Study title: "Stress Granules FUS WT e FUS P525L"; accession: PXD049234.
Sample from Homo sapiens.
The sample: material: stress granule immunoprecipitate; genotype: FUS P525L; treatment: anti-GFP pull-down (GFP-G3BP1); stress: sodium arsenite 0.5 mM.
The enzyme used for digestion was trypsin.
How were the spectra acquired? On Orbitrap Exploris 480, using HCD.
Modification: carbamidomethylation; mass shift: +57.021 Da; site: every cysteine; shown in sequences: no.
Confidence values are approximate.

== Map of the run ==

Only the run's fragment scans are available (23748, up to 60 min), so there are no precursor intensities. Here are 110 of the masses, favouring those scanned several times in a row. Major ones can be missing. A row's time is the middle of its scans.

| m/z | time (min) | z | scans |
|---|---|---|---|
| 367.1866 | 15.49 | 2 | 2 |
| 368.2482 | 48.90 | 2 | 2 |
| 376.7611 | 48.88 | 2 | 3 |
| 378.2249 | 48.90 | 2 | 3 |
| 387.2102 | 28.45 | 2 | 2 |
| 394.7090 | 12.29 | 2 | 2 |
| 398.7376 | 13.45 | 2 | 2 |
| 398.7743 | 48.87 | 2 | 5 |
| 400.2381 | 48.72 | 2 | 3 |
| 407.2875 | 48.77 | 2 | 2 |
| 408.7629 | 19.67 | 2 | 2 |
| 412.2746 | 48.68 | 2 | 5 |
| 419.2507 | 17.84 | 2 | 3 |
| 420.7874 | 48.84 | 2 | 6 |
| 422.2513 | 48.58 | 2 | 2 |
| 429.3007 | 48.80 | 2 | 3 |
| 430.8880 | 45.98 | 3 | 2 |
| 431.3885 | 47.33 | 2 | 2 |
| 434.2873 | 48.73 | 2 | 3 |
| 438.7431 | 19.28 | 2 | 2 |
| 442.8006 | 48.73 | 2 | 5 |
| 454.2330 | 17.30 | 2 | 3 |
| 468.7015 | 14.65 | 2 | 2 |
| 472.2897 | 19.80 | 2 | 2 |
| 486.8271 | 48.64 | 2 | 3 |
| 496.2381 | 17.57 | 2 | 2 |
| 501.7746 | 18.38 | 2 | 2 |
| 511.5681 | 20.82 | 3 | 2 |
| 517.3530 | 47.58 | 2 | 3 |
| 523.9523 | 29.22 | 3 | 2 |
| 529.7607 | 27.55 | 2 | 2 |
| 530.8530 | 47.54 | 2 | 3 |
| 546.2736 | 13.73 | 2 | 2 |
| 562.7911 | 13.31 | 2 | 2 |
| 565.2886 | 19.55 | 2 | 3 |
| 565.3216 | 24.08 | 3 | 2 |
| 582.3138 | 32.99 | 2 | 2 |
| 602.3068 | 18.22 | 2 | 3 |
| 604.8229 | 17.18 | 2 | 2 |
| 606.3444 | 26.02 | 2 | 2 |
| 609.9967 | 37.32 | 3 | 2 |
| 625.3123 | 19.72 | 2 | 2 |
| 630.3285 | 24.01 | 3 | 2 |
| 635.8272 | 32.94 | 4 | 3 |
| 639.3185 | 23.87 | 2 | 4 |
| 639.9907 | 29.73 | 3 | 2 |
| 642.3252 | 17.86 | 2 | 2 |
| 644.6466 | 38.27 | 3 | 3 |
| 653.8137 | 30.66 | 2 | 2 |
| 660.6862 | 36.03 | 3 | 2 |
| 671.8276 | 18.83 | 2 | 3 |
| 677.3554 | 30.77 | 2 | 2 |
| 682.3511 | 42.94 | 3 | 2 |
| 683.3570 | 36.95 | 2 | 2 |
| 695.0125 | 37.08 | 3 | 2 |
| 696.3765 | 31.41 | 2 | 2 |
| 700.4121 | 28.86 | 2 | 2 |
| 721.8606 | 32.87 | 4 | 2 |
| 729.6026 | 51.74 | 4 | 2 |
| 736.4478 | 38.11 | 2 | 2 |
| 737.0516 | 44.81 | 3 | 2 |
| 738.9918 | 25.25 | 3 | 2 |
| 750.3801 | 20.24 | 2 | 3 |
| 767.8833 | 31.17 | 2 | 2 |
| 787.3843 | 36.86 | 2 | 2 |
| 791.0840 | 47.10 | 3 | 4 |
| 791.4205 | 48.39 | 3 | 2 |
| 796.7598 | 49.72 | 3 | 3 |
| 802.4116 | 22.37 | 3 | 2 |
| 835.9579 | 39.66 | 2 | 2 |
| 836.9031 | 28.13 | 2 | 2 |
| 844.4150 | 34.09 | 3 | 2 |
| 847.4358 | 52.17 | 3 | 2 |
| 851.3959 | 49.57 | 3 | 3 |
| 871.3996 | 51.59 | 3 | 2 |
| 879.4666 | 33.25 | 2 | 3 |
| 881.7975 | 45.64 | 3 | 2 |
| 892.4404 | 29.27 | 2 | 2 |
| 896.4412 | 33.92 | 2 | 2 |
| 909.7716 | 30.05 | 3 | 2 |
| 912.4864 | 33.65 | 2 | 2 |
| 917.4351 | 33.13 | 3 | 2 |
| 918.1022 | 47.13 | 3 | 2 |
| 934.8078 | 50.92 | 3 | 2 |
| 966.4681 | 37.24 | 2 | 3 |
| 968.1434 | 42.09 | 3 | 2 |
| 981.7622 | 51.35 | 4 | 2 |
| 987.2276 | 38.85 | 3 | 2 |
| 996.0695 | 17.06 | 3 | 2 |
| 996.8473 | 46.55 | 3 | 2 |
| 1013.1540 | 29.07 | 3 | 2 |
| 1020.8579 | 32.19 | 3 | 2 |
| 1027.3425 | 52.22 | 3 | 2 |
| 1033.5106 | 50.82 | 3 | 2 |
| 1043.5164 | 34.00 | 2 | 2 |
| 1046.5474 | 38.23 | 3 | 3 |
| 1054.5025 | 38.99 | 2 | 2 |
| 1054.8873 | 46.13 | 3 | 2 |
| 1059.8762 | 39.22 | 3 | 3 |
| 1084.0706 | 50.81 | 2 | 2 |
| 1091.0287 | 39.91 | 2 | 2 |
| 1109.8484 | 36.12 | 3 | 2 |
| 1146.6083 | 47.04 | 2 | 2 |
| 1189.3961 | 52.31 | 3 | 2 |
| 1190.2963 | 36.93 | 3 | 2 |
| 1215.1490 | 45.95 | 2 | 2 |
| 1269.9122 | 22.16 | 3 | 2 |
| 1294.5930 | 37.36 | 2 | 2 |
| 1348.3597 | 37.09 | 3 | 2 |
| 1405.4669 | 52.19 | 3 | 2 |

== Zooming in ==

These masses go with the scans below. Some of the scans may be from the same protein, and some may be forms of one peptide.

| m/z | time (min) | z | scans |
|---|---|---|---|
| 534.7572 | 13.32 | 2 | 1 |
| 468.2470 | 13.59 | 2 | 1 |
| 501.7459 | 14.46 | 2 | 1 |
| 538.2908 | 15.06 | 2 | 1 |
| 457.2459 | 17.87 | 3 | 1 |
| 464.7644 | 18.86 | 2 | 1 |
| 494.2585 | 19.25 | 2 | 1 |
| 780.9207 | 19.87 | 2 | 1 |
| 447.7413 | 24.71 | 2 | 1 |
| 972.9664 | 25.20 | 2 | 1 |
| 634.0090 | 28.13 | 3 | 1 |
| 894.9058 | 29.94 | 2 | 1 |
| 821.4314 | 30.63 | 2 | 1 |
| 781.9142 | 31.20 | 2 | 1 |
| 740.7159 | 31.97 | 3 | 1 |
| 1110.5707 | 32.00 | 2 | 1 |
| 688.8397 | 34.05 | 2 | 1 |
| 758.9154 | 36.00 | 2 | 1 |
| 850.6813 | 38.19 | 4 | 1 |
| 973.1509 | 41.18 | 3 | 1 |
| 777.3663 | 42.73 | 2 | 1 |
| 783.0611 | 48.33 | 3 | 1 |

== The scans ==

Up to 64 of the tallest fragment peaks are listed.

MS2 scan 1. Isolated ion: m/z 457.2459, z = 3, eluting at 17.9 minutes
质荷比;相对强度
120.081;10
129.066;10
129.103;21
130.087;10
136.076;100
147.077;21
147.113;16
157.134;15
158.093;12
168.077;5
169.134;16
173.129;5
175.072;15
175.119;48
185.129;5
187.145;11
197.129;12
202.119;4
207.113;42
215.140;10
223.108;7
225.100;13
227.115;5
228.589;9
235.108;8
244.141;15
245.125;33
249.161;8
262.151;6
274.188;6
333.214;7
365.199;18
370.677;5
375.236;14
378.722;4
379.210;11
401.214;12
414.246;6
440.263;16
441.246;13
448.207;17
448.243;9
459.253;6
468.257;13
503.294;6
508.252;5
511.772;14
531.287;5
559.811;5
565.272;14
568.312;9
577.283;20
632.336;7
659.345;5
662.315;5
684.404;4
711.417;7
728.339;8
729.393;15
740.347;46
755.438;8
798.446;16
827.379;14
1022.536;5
Peak identities: [(129.103, "y1-H2O"), (130.087, "y1-NH3"), (136.076, "Y immonium"), (147.113, "y1"), (207.113, "a2"), (235.108, "b2"), (379.210, "y10+++"), (459.253, "y8-H2O++"), (468.257, "y8++"), (511.772, "y9++"), (568.312, "y10++"), (711.417, "y6"), (728.339, "b7-H2O"), (798.446, "y7"), (1022.536, "y9")]
Leading candidate: AYISHSSLINHK
Certainty: very strong
Source protein: Zinc finger protein 62 homolog (ZFP62, Q8NB50)

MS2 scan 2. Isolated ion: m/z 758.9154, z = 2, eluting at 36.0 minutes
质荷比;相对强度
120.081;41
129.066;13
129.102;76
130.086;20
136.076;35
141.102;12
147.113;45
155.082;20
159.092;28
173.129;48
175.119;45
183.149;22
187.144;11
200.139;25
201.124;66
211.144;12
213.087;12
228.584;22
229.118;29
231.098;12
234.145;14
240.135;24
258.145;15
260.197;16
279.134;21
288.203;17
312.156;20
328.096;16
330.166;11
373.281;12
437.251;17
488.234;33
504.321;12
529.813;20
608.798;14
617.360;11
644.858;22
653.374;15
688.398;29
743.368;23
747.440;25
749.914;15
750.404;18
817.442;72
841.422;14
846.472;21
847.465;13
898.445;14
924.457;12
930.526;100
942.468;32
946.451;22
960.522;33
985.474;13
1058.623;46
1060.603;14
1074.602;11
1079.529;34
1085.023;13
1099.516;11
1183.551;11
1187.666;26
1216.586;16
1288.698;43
Peak identities: [(175.119, "y1"), (201.124, "a2"), (229.118, "b2"), (288.203, "y2"), (312.156, "b3-H2O"), (330.166, "b3"), (529.813, "y9++"), (617.360, "y5"), (644.858, "y11++"), (688.398, "y6"), (749.914, "precursor-H2O++"), (750.404, "precursor-NH3++"), (817.442, "y7"), (930.526, "y8"), (1058.623, "y9"), (1187.666, "y10")]
Leading candidate: DLTEKLEALESLR
Certainty: very strong
Source protein: Rootletin (CROCC, Q5TZA2)

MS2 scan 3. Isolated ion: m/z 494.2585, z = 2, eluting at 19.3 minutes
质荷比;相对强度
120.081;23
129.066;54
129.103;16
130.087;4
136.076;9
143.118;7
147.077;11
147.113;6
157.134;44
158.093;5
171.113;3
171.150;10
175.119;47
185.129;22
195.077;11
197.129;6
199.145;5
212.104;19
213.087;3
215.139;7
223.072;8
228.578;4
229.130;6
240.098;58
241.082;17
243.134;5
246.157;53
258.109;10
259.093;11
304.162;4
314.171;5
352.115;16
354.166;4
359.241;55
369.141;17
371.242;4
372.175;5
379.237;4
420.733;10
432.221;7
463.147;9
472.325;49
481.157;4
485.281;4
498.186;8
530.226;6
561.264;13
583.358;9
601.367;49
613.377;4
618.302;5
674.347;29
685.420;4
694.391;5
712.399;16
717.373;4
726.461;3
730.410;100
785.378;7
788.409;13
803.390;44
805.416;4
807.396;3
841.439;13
Peak identities: [(157.134, "internal-LA-CO"), (158.093, "y1-NH3"), (175.119, "y1"), (185.129, "internal-LA"), (215.139, "internal-EL-CO"), (229.130, "y2-NH3"), (240.098, "b2-H2O"), (241.082, "b2-NH3"), (243.134, "internal-EL"), (246.157, "y2"), (258.109, "b2"), (259.093, "internal-EE"), (354.166, "internal-EEL-H2O"), (359.241, "y3"), (369.141, "b3-H2O"), (372.175, "internal-EEL"), (420.733, "y7-H2O++"), (472.325, "y4"), (498.186, "b4-H2O"), (583.358, "y5-H2O"), (601.367, "y5"), (712.399, "y6-H2O"), (730.410, "y6"), (841.439, "y7-NH3")]
Leading candidate: EQEELLAR
Certainty: very strong
Source protein: Rootletin (CROCC, Q5TZA2)

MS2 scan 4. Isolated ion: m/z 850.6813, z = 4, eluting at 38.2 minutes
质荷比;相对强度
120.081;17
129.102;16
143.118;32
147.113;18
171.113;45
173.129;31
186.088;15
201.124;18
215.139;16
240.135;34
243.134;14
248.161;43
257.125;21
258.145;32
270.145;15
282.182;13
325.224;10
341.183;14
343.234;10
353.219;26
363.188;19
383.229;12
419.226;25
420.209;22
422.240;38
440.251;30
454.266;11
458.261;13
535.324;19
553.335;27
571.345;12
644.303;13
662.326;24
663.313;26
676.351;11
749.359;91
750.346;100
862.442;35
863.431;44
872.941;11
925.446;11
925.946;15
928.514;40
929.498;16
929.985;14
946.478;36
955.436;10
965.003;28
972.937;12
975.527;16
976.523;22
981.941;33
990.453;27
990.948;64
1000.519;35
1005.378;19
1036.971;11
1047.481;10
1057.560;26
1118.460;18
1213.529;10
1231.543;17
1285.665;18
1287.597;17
Peak identities: [(129.102, "y1-H2O"), (147.113, "y1"), (215.139, "a2"), (243.134, "b2"), (258.145, "y2-H2O"), (363.188, "y3"), (644.303, "b11++"), (676.351, "y6"), (872.941, "y15++"), (925.446, "b8-NH3"), (965.003, "y17++"), (1000.519, "y18++"), (1287.597, "b11")]
Leading candidate: LEAEKEELSEEIAALQQERDEGLLLAESEK
Certainty: strong
Source protein: Rootletin (CROCC, Q5TZA2)

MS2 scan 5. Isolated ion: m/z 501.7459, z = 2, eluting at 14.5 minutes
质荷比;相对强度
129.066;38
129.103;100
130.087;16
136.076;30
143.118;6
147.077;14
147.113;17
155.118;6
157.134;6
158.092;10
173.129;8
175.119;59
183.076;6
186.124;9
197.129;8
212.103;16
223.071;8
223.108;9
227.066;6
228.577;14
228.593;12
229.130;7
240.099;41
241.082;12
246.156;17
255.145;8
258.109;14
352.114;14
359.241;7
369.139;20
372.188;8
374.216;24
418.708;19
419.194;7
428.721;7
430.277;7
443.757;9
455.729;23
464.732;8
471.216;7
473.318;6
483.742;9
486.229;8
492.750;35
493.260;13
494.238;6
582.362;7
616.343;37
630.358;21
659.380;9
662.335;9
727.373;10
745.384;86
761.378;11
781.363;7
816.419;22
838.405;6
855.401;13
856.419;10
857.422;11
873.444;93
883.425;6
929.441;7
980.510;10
Peak identities: [(158.092, "y1-NH3"), (175.119, "y1"), (229.130, "y2-NH3"), (240.099, "b2-H2O"), (241.082, "b2-NH3"), (246.156, "y2"), (258.109, "b2"), (369.139, "b3-H2O"), (374.216, "y3"), (486.229, "y4-NH3"), (616.343, "y5"), (727.373, "y6-H2O"), (745.384, "y6"), (856.419, "y7-NH3"), (857.422, "y7-NH3 13C"), (873.444, "y7")]
Leading candidate: EQELEQAR
Certainty: very strong
Source protein: Rootletin (CROCC, Q5TZA2)

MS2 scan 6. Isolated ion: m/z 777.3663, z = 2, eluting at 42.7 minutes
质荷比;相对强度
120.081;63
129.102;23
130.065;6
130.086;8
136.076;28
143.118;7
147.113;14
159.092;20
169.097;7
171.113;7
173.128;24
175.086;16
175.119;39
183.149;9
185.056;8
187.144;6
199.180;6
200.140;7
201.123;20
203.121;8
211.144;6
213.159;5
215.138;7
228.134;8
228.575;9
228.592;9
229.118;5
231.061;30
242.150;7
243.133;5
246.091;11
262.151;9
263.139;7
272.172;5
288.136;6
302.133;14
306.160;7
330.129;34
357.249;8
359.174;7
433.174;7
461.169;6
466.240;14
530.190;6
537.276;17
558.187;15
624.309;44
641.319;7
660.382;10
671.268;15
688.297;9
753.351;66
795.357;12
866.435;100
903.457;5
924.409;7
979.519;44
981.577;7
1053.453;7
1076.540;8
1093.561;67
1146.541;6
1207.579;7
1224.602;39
Peak identities: [(120.081, "F immonium"), (175.119, "y1"), (200.140, "internal-NL-CO"), (215.138, "internal-LE-CO"), (228.134, "internal-NL"), (231.061, "b2"), (243.133, "internal-LE"), (246.091, "internal-MN"), (262.151, "y2"), (302.133, "a3"), (330.129, "b3"), (359.174, "internal-MNL"), (433.174, "a4"), (461.169, "b4"), (466.240, "y4"), (537.276, "y5"), (558.187, "b5-NH3"), (624.309, "y6"), (671.268, "b6-NH3"), (688.297, "b6"), (753.351, "y7"), (866.435, "y8"), (979.519, "y9"), (1076.540, "y10-NH3"), (1093.561, "y10"), (1207.579, "y11-NH3"), (1224.602, "y11")]
Leading candidate: N[+0.9840]DVMNLLESAGFSR
Certainty: strong
Source protein: Structural maintenance of chromosomes protein 3 (SMC3, Q9UQE7)

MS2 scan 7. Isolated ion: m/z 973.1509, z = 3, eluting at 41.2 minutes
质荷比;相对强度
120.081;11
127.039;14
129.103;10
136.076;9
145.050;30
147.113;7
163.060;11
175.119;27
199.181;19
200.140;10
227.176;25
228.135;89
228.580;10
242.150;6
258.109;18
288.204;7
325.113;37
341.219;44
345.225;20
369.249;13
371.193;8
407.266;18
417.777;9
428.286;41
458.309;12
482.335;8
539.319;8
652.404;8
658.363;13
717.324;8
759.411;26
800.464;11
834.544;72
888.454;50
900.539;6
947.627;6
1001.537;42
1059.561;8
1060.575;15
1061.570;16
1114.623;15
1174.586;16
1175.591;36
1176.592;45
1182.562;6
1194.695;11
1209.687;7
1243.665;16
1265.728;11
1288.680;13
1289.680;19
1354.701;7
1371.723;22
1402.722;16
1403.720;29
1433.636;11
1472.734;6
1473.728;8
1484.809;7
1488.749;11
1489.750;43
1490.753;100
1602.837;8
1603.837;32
Peak identities: [(175.119, "y1"), (199.181, "a2"), (227.176, "b2"), (288.204, "y2"), (371.193, "internal-IQE"), (658.363, "y5"), (759.411, "y6"), (888.454, "y7"), (1001.537, "y8"), (1114.623, "y9"), (1243.665, "y10"), (1354.701, "y11-NH3"), (1371.723, "y11"), (1433.636, "b12"), (1484.809, "y12")]
Leading candidate: LLVEETSCQQNMIQELIETNQQLR
Certainty: strong
Source protein: Centrosomal protein of 70 kDa (CEP70, Q8NHQ1)
Looks chimeric with: LIAALSTPSQQVQESVASCLPPLVPAIK, charge 3, m/z 973.21; its peaks: y1 147.113, b4 369.249, y4 428.286, b5 482.335, y8 834.544, y9 947.627, y11 1194.695, b12 1209.687, y12 1265.728

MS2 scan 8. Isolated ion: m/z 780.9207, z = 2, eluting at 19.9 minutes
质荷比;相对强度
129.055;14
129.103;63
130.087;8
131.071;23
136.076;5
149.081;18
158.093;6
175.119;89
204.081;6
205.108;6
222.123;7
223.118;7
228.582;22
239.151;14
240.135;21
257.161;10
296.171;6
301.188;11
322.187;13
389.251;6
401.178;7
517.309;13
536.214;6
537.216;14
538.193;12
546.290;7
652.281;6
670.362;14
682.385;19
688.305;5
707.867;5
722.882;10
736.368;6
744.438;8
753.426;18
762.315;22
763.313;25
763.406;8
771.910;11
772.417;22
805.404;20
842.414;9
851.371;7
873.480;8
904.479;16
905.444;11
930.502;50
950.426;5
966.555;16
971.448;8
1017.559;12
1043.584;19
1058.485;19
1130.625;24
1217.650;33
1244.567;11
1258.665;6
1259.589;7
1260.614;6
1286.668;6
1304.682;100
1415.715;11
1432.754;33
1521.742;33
Peak identities: [(158.093, "y1-NH3"), (175.119, "y1"), (239.151, "b2-H2O"), (240.135, "b2-NH3"), (257.161, "b2"), (389.251, "y3"), (517.309, "y4"), (707.867, "y13-H2O++"), (744.438, "y6"), (771.910, "precursor-H2O++"), (873.480, "y7"), (930.502, "y8"), (1043.584, "y9"), (1130.625, "y10"), (1217.650, "y11"), (1286.668, "y12-H2O"), (1304.682, "y12"), (1415.715, "y13-NH3"), (1432.754, "y13")]
Leading candidate: KQSSSLGEQVQTLR
Certainty: very strong
Source protein: Rootletin (CROCC, Q5TZA2)

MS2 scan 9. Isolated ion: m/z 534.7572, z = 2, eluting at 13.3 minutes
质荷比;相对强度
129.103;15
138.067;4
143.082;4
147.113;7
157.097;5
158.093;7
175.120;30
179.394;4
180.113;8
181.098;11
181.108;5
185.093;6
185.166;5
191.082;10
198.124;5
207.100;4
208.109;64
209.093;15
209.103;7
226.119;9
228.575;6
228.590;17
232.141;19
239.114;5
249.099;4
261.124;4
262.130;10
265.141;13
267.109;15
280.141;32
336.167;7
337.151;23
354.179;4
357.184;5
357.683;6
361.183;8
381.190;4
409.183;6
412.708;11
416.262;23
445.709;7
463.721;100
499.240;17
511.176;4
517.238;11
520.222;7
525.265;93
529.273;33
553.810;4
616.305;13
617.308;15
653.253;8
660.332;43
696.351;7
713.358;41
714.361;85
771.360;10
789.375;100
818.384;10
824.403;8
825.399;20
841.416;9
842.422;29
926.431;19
Peak identities: [(143.082, "b2"), (158.093, "y1-NH3"), (175.120, "y1"), (262.130, "b3-H2O"), (280.141, "b3"), (381.190, "a4"), (409.183, "b4"), (416.262, "y3"), (463.721, "y7++"), (499.240, "y8++"), (511.176, "internal-HEED"), (653.253, "b6"), (660.332, "y5"), (771.360, "y6-H2O"), (789.375, "y6"), (926.431, "y7")]
Leading candidate: AAHEEDLQR
Certainty: very strong
Source protein: Rootletin (CROCC, Q5TZA2)

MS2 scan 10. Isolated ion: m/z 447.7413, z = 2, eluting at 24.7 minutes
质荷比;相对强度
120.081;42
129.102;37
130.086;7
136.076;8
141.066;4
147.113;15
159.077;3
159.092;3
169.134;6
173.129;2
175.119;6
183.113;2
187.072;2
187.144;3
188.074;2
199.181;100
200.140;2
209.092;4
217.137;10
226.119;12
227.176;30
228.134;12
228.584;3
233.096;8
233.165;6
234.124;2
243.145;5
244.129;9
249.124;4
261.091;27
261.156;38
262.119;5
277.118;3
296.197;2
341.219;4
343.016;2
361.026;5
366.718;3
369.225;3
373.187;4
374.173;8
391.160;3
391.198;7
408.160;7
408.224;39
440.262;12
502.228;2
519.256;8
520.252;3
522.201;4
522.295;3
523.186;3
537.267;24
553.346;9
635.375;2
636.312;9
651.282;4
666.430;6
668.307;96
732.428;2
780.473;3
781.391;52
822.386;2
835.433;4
Peak identities: [(120.081, "F immonium"), (129.102, "y1-H2O"), (130.086, "y1-NH3"), (147.113, "y1"), (199.181, "a2"), (227.176, "b2"), (233.096, "internal-ME-CO"), (234.124, "internal-FN-CO"), (243.145, "y2-H2O"), (244.129, "y2-NH3"), (249.124, "internal-EF-CO"), (261.091, "internal-ME"), (261.156, "y2"), (262.119, "internal-FN"), (277.118, "internal-EF"), (374.173, "internal-LME"), (391.160, "internal-EFN"), (391.198, "y6++"), (408.160, "internal-MEF"), (408.224, "y3"), (519.256, "y4-H2O"), (522.201, "internal-MEFN"), (537.267, "y4"), (651.282, "y5-NH3"), (668.307, "y5"), (781.391, "y6")]
Leading candidate: ILMEFNK
Certainty: very strong
Source protein: Structural maintenance of chromosomes protein 3 (SMC3, Q9UQE7)
Looks chimeric with: INLIAPPR, charge 2, m/z 447.28; its peaks: y1 175.119, b2 228.134, b3 341.219, y3 369.225, y4 440.262, y5 553.346, y6 666.430, y7 780.473

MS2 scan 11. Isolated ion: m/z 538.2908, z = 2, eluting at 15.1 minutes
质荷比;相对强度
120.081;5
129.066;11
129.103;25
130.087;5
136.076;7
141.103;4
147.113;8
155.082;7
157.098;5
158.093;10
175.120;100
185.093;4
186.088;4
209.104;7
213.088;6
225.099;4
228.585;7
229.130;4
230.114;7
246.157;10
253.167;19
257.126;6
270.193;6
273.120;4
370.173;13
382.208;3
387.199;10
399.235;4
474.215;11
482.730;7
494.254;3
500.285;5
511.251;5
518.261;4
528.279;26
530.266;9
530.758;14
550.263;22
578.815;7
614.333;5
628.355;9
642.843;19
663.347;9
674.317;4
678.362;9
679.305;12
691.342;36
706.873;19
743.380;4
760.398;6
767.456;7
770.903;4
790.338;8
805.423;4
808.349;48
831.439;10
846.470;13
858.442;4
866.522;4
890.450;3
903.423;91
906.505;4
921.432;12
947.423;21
Peak identities: [(158.093, "y1-NH3"), (175.120, "y1"), (253.167, "b2-NH3"), (270.193, "b2"), (500.285, "b4"), (614.333, "b5")]
Leading candidate: RLTENMRR
Certainty: weak
Source protein: GRAM domain-containing protein 4 (GRAMD4, Q6IC98), if the peptide is right

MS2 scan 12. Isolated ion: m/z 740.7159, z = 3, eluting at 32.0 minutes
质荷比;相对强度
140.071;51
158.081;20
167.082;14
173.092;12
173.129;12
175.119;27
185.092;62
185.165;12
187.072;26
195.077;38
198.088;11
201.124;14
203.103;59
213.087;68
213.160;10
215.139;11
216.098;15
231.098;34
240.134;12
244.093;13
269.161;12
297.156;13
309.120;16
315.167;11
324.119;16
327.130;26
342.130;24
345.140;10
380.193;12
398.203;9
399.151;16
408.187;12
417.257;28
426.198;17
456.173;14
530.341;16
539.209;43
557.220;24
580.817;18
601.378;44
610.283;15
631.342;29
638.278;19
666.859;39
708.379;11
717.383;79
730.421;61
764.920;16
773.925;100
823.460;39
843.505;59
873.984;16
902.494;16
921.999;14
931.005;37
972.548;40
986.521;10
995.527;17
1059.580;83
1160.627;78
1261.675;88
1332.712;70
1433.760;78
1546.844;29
Peak identities: [(173.092, "internal-TA"), (173.129, "internal-TV-CO"), (175.119, "y1"), (185.165, "internal-VL-CO"), (187.072, "internal-EG"), (198.088, "internal-GGT-H2O"), (201.124, "internal-TV"), (203.103, "a2"), (213.087, "b2-H2O"), (213.160, "internal-VL"), (215.139, "internal-LT"), (216.098, "internal-GGT"), (231.098, "b2"), (244.093, "internal-EGG"), (315.167, "internal-GGTV"), (342.130, "b3-H2O"), (345.140, "internal-TEGG"), (399.151, "b4-H2O"), (417.257, "y3"), (456.173, "b5-H2O"), (530.341, "y4"), (557.220, "b6-H2O"), (580.817, "y10++"), (601.378, "y5"), (631.342, "y11++"), (666.859, "y12++"), (708.379, "y13-H2O++"), (717.383, "y13++"), (730.421, "y6"), (764.920, "y14-H2O++"), (773.925, "y14++"), (823.460, "y15++"), (843.505, "y7"), (873.984, "y16++"), (902.494, "y17++"), (921.999, "y18-H2O++"), (931.005, "y18++"), (972.548, "y8"), (986.521, "y19-H2O++"), (995.527, "y19++"), (1059.580, "y9"), (1160.627, "y10"), (1261.675, "y11"), (1332.712, "y12"), (1433.760, "y13"), (1546.844, "y14")]
Leading candidate: ETEGGTVLTATTSELEAINKR
Certainty: very strong
Source protein: Structural maintenance of chromosomes protein 3 (SMC3, Q9UQE7)

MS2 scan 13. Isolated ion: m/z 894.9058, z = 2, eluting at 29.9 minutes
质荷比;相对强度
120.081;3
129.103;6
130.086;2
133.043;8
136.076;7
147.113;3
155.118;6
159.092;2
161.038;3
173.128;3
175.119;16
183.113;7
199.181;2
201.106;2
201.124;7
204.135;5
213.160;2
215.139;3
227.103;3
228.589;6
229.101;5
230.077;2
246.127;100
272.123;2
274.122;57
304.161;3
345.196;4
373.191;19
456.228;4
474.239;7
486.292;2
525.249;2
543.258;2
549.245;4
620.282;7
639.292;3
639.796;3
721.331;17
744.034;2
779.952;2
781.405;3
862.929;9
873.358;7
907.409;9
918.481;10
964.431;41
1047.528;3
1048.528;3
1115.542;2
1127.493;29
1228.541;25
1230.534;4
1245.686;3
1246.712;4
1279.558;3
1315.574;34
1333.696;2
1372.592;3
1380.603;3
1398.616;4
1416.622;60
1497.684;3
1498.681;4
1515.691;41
Peak identities: none made
Leading candidate: no peptide assigned

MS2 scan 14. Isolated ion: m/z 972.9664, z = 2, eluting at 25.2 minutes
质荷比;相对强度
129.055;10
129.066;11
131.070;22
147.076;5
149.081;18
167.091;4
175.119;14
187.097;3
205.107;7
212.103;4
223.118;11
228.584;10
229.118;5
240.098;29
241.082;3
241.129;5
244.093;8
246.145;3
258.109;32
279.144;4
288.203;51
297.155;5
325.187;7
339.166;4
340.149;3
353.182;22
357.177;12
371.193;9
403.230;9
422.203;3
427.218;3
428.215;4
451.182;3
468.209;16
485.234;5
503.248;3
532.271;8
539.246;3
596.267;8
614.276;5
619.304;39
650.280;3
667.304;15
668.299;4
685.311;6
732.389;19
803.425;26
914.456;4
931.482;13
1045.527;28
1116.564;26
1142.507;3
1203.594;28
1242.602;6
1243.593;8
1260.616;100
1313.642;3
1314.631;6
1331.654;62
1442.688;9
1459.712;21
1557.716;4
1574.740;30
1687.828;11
Peak identities: [(129.066, "internal-AG"), (175.119, "y1"), (229.118, "internal-LD"), (240.098, "b2-H2O"), (241.082, "b2-NH3"), (244.093, "internal-DQ"), (258.109, "b2"), (288.203, "y2"), (353.182, "b3-H2O"), (357.177, "internal-QLD"), (371.193, "b3"), (403.230, "y3"), (428.215, "internal-LDQA"), (468.209, "b4-H2O"), (485.234, "internal-QLDQ"), (532.271, "y4"), (596.267, "b5-H2O"), (614.276, "b5"), (619.304, "y5"), (667.304, "b6-H2O"), (685.311, "b6"), (732.389, "y6"), (803.425, "y7"), (914.456, "y8-NH3"), (931.482, "y8"), (1045.527, "y9"), (1116.564, "y10"), (1142.507, "b11"), (1203.594, "y11"), (1242.602, "y12-H2O"), (1243.593, "y12-NH3"), (1260.616, "y12"), (1313.642, "y13-H2O"), (1314.631, "y13-NH3"), (1331.654, "y13"), (1442.688, "y14-NH3"), (1459.712, "y14"), (1557.716, "y15-NH3"), (1574.740, "y15"), (1687.828, "y16")]
Leading candidate: EQLDQAGSANQALSEDIR
Certainty: very strong
Source protein: Rootletin (CROCC, Q5TZA2)

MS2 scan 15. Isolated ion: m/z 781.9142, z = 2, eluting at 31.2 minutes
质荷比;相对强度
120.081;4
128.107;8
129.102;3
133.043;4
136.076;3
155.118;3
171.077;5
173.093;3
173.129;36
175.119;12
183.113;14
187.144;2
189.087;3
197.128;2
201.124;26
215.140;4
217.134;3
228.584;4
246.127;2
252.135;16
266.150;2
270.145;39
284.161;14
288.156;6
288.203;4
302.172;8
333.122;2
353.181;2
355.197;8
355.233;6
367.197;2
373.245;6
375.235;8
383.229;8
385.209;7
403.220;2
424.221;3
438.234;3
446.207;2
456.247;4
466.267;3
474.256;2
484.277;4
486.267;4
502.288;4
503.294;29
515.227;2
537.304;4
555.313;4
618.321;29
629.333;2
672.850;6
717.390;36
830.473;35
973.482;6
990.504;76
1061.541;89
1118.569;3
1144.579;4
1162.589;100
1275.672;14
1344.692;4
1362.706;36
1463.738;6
Peak identities: [(133.043, "C(cam) immonium"), (171.077, "internal-TS-H2O"), (173.093, "internal-TA"), (173.129, "a2"), (175.119, "y1"), (183.113, "b2-H2O"), (187.144, "internal-LT-CO"), (189.087, "internal-TS"), (197.128, "internal-LT-H2O"), (201.124, "b2"), (215.140, "internal-LT"), (270.145, "b3-H2O"), (284.161, "internal-TSL-H2O"), (288.156, "b3"), (288.203, "y2"), (302.172, "internal-TSL"), (333.122, "internal-TAC"), (375.235, "y3"), (383.229, "b4-H2O"), (403.220, "internal-TSLT"), (446.207, "internal-LTAC"), (456.247, "internal-LVDQ"), (484.277, "b5-H2O"), (486.267, "y4-NH3"), (502.288, "b5"), (503.294, "y4"), (555.313, "b6-H2O"), (618.321, "y5"), (629.333, "y11-H2O++"), (672.850, "y12-H2O++"), (717.390, "y6"), (830.473, "y7"), (973.482, "y8-NH3"), (990.504, "y8"), (1061.541, "y9"), (1144.579, "y10-H2O"), (1162.589, "y10"), (1275.672, "y11"), (1344.692, "y12-H2O"), (1362.706, "y12")]
Leading candidate: VTSLTACLVDQSLR
Certainty: very strong
Source protein: Thy-1 membrane glycoprotein (THY1, P04216)

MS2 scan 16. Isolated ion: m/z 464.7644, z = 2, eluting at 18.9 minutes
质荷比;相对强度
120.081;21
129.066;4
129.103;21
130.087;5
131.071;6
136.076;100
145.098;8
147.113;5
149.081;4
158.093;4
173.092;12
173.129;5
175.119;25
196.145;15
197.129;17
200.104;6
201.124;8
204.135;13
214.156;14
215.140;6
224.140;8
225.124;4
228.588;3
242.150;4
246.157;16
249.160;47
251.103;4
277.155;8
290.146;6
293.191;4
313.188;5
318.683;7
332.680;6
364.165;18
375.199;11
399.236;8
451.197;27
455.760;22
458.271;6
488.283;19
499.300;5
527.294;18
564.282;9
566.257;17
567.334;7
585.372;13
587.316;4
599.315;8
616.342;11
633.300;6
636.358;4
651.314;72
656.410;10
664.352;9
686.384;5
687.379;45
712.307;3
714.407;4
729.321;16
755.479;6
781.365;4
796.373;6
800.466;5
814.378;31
Peak identities: [(158.093, "y1-NH3"), (175.119, "y1"), (214.156, "a2"), (224.140, "b2-H2O"), (225.124, "b2-NH3"), (242.150, "b2"), (246.157, "y2"), (313.188, "b3"), (375.199, "y3"), (455.760, "precursor-H2O++"), (488.283, "y4"), (599.315, "y5-NH3"), (616.342, "y5"), (687.379, "y6"), (800.466, "y7")]
Leading candidate: QLAQLEAR
Certainty: very strong
Source protein: Rootletin (CROCC, Q5TZA2)
Looks chimeric with: RIEQHYFEDR, charge 3, m/z 464.89; its peaks: y2 290.146, b3 399.236, b4 527.294, y4 566.257, b5 664.352, y5 729.321

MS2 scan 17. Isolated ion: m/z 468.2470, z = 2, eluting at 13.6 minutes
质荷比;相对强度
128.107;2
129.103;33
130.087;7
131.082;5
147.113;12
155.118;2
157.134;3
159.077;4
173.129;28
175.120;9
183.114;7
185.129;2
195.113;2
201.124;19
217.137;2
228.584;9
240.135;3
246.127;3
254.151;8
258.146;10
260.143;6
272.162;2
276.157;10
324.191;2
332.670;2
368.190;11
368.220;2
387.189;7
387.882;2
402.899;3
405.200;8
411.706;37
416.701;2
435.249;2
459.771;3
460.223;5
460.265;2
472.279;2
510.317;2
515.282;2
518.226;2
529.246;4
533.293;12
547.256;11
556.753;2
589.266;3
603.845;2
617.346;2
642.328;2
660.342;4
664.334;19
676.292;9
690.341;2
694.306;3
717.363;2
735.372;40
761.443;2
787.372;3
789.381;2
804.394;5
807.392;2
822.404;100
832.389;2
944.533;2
Peak identities: [(129.103, "y1-H2O"), (130.087, "y1-NH3"), (131.082, "internal-SA-CO"), (147.113, "y1"), (159.077, "internal-SA"), (173.129, "a2"), (183.114, "b2-H2O"), (201.124, "b2"), (254.151, "b3-H2O"), (258.146, "y2-H2O"), (260.143, "internal-MK"), (272.162, "b3"), (276.157, "y2"), (332.670, "y5++"), (368.190, "y6++"), (387.189, "y3-H2O"), (405.200, "y3"), (411.706, "y7++"), (460.223, "internal-AMKE"), (515.282, "y4-H2O"), (518.226, "internal-MKEE"), (533.293, "y4"), (642.328, "b6-H2O"), (660.342, "b6"), (664.334, "y5"), (717.363, "y6-H2O"), (735.372, "y6"), (789.381, "b7"), (804.394, "y7-H2O"), (822.404, "y7")]
Leading candidate: ISAMKEEK
Certainty: very strong
Source protein: Structural maintenance of chromosomes protein 3 (SMC3, Q9UQE7)

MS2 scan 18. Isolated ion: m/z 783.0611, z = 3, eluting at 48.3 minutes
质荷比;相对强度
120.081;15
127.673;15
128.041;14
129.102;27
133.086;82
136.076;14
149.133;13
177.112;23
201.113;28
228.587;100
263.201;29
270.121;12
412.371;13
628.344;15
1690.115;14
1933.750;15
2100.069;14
Peak identities: none made
Leading candidate: unknown

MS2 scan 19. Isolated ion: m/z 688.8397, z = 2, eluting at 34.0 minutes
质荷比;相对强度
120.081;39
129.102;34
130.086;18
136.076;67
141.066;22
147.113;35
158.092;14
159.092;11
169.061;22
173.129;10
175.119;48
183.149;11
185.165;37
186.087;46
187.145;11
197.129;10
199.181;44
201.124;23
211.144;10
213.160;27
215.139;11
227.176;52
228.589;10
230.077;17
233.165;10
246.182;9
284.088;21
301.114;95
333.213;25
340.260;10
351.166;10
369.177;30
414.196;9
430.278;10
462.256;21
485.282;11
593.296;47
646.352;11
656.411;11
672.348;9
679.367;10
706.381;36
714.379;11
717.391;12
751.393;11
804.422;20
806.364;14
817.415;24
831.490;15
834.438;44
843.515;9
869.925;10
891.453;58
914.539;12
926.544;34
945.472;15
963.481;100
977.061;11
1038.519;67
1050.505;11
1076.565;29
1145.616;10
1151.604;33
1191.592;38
Peak identities: [(129.102, "y1-H2O"), (130.086, "y1-NH3"), (147.113, "y1"), (158.092, "a2"), (169.061, "b2-NH3"), (186.087, "b2"), (230.077, "internal-ND"), (246.182, "y2"), (284.088, "b3-NH3"), (301.114, "b3"), (333.213, "y3"), (414.196, "b4"), (462.256, "y4"), (593.296, "y5"), (706.381, "y6"), (817.415, "y7-NH3"), (834.438, "y7"), (945.472, "y8-H2O"), (963.481, "y8"), (1076.565, "y9"), (1191.592, "y10")]
Leading candidate: ANDLEQIMESVK
Certainty: very strong
Source protein: Centrosomal protein of 70 kDa (CEP70, Q8NHQ1)

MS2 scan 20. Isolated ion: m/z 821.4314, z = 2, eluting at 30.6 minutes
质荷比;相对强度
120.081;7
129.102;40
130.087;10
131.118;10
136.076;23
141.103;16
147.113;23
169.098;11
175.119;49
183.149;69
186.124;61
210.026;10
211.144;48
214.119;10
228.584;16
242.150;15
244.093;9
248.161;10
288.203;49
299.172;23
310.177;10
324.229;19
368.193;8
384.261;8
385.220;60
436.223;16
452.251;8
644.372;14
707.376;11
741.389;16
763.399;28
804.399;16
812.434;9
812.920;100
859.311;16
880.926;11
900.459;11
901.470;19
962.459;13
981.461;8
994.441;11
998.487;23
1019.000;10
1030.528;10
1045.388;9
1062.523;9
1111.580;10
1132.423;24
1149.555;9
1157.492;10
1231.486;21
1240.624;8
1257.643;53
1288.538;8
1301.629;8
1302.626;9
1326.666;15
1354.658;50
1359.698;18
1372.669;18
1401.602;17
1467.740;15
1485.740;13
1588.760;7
Peak identities: [(175.119, "y1"), (244.093, "internal-DQ"), (288.203, "y2"), (368.193, "b3-NH3"), (385.220, "b3"), (644.372, "y5"), (741.389, "b6"), (812.434, "precursor-H2O++"), (812.920, "precursor-NH3++"), (901.470, "y7"), (981.461, "b8-NH3"), (998.487, "b8"), (1030.528, "y8"), (1111.580, "b9"), (1240.624, "y10-NH3"), (1257.643, "y10"), (1326.666, "a11"), (1354.658, "b11"), (1372.669, "y11"), (1467.740, "b12"), (1485.740, "y12")]
Leading candidate: RLDQVEQELNELR
Certainty: very strong
Source protein: Structural maintenance of chromosomes protein 3 (SMC3, Q9UQE7)

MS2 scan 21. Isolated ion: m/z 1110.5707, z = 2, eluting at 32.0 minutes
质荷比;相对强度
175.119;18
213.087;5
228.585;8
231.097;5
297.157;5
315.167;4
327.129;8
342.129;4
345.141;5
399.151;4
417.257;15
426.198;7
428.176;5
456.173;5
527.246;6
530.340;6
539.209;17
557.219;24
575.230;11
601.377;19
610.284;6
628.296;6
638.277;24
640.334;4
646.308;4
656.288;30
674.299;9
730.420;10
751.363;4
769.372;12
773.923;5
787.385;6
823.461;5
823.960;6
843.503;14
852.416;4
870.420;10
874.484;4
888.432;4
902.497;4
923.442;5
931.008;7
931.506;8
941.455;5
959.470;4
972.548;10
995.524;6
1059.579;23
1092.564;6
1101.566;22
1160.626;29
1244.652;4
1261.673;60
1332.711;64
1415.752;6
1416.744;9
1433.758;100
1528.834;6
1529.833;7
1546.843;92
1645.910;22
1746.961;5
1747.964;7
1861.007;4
The same neutral mass as scan 12, at another charge and at about the same time. Recurring here: that scan's y12, y13, y14, y14++, y15++, y17++, y18++ and y19++.
Peak identities: [(175.119, "y1"), (213.087, "b2-H2O"), (231.097, "b2"), (315.167, "internal-GGTV"), (342.129, "b3-H2O"), (345.141, "internal-TEGG"), (399.151, "b4-H2O"), (417.257, "y3"), (456.173, "b5-H2O"), (530.340, "y4"), (557.219, "b6-H2O"), (575.230, "b6"), (601.377, "y5"), (646.308, "a7"), (656.288, "b7-H2O"), (674.299, "b7"), (730.420, "y6"), (769.372, "b8-H2O"), (773.923, "y14++"), (787.385, "b8"), (823.461, "y15++"), (823.960, "y15++ 13C"), (843.503, "y7"), (870.420, "b9-H2O"), (888.432, "b9"), (902.497, "y17++"), (931.008, "y18++"), (931.506, "y18++ 13C"), (941.455, "b10-H2O"), (959.470, "b10"), (972.548, "y8"), (995.524, "y19++"), (1059.579, "y9"), (1101.566, "precursor-H2O++"), (1160.626, "y10"), (1244.652, "y11-NH3"), (1261.673, "y11"), (1332.711, "y12"), (1415.752, "y13-H2O"), (1416.744, "y13-NH3"), (1433.758, "y13"), (1528.834, "y14-H2O"), (1529.833, "y14-H2O 13C"), (1546.843, "y14"), (1645.910, "y15"), (1746.961, "y16"), (1747.964, "y16 13C"), (1861.007, "y18")]
Leading candidate: ETEGGTVLTATTSELEAINKR
Certainty: very strong
Source protein: Structural maintenance of chromosomes protein 3 (SMC3, Q9UQE7)

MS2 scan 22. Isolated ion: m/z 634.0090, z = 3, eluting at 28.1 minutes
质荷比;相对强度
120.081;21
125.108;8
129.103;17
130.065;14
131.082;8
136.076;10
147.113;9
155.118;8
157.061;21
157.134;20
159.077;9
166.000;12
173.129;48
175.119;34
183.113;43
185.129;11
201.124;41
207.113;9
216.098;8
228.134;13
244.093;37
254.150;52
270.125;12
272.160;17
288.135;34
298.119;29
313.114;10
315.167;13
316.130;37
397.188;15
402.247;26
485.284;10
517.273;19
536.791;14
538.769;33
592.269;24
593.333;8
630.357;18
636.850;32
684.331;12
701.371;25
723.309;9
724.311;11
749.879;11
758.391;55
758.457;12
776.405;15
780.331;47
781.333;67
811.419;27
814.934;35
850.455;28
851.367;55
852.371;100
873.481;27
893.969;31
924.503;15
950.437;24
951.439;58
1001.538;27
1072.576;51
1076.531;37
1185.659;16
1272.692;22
Peak identities: [(131.082, "internal-SA-CO"), (157.134, "internal-AL-CO"), (159.077, "internal-SA"), (173.129, "a2"), (175.119, "y1"), (183.113, "b2-H2O"), (185.129, "internal-AL"), (201.124, "b2"), (216.098, "internal-NE-CO"), (228.134, "internal-LN"), (244.093, "internal-NE"), (254.150, "b3-H2O"), (272.160, "b3"), (402.247, "y3"), (517.273, "y4"), (536.791, "y9++"), (593.333, "y10++"), (630.357, "y5"), (636.850, "y11++"), (701.371, "y12++"), (758.391, "y13++"), (758.457, "y6"), (811.419, "b8-NH3"), (814.934, "y14++"), (850.455, "y15++"), (873.481, "y7"), (893.969, "y16++"), (1001.538, "y8"), (1072.576, "y9"), (1185.659, "y10"), (1272.692, "y11")]
Leading candidate: LSALNESLAQDKLDLNR
Certainty: very strong
Source protein: Rootletin (CROCC, Q5TZA2)

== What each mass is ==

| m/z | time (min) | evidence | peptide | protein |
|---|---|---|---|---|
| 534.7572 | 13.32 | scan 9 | AAHEEDLQR | CROCC |
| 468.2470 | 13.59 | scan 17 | ISAMKEEK | SMC3 |
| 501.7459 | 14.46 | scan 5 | EQELEQAR | CROCC |
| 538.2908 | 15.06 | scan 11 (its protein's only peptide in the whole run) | RLTENMRR (only a guess) | GRAMD4, if the peptide is right (rests on one peptide) |
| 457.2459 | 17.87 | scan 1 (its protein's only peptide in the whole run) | AYISHSSLINHK | ZFP62 (rests on one peptide) |
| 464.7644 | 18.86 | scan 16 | QLAQLEAR | CROCC |
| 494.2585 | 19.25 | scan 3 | EQEELLAR | CROCC |
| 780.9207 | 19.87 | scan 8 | KQSSSLGEQVQTLR | CROCC |
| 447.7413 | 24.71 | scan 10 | ILMEFNK | SMC3 |
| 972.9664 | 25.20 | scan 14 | EQLDQAGSANQALSEDIR | CROCC |
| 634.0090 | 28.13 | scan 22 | LSALNESLAQDKLDLNR | CROCC |
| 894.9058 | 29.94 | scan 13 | unknown | - |
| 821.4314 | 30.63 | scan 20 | RLDQVEQELNELR | SMC3 |
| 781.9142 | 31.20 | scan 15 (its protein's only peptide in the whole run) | VTSLTACLVDQSLR | THY1 (rests on one peptide) |
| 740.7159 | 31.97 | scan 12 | ETEGGTVLTATTSELEAINKR | SMC3 |
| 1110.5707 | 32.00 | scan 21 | ETEGGTVLTATTSELEAINKR | SMC3 |
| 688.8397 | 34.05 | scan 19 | ANDLEQIMESVK | CEP70 |
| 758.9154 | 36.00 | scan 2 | DLTEKLEALESLR | CROCC |
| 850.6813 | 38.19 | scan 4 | LEAEKEELSEEIAALQQERDEGLLLAESEK | CROCC |
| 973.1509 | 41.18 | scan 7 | LLVEETSCQQNMIQELIETNQQLR | CEP70 |
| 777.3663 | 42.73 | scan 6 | N[+0.9840]DVMNLLESAGFSR | SMC3 |
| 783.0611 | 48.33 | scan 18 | unknown | - |

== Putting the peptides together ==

- Scans 2, 3, 4, 5, 8, 9, 14, 16 and 22: 9 peptides of Rootletin (CROCC, Q5TZA2). These scans cover residues 241-258, 422-434, 741-757, 847-854, 919-926, 989-997, 1023-1060 and 1782-1795 of its 2017 residues.
- Scans 6, 10, 12, 17, 20 and 21: 5 peptides of Structural maintenance of chromosomes protein 3 (SMC3, Q9UQE7). These scans cover residues 119-132, 281-288, 572-578 and 839-872 of its 1217 residues.
- Scans 7 and 19: 2 peptides of Centrosomal protein of 70 kDa (CEP70, Q8NHQ1). These scans cover residues 72-95 and 112-123 of its 597 residues.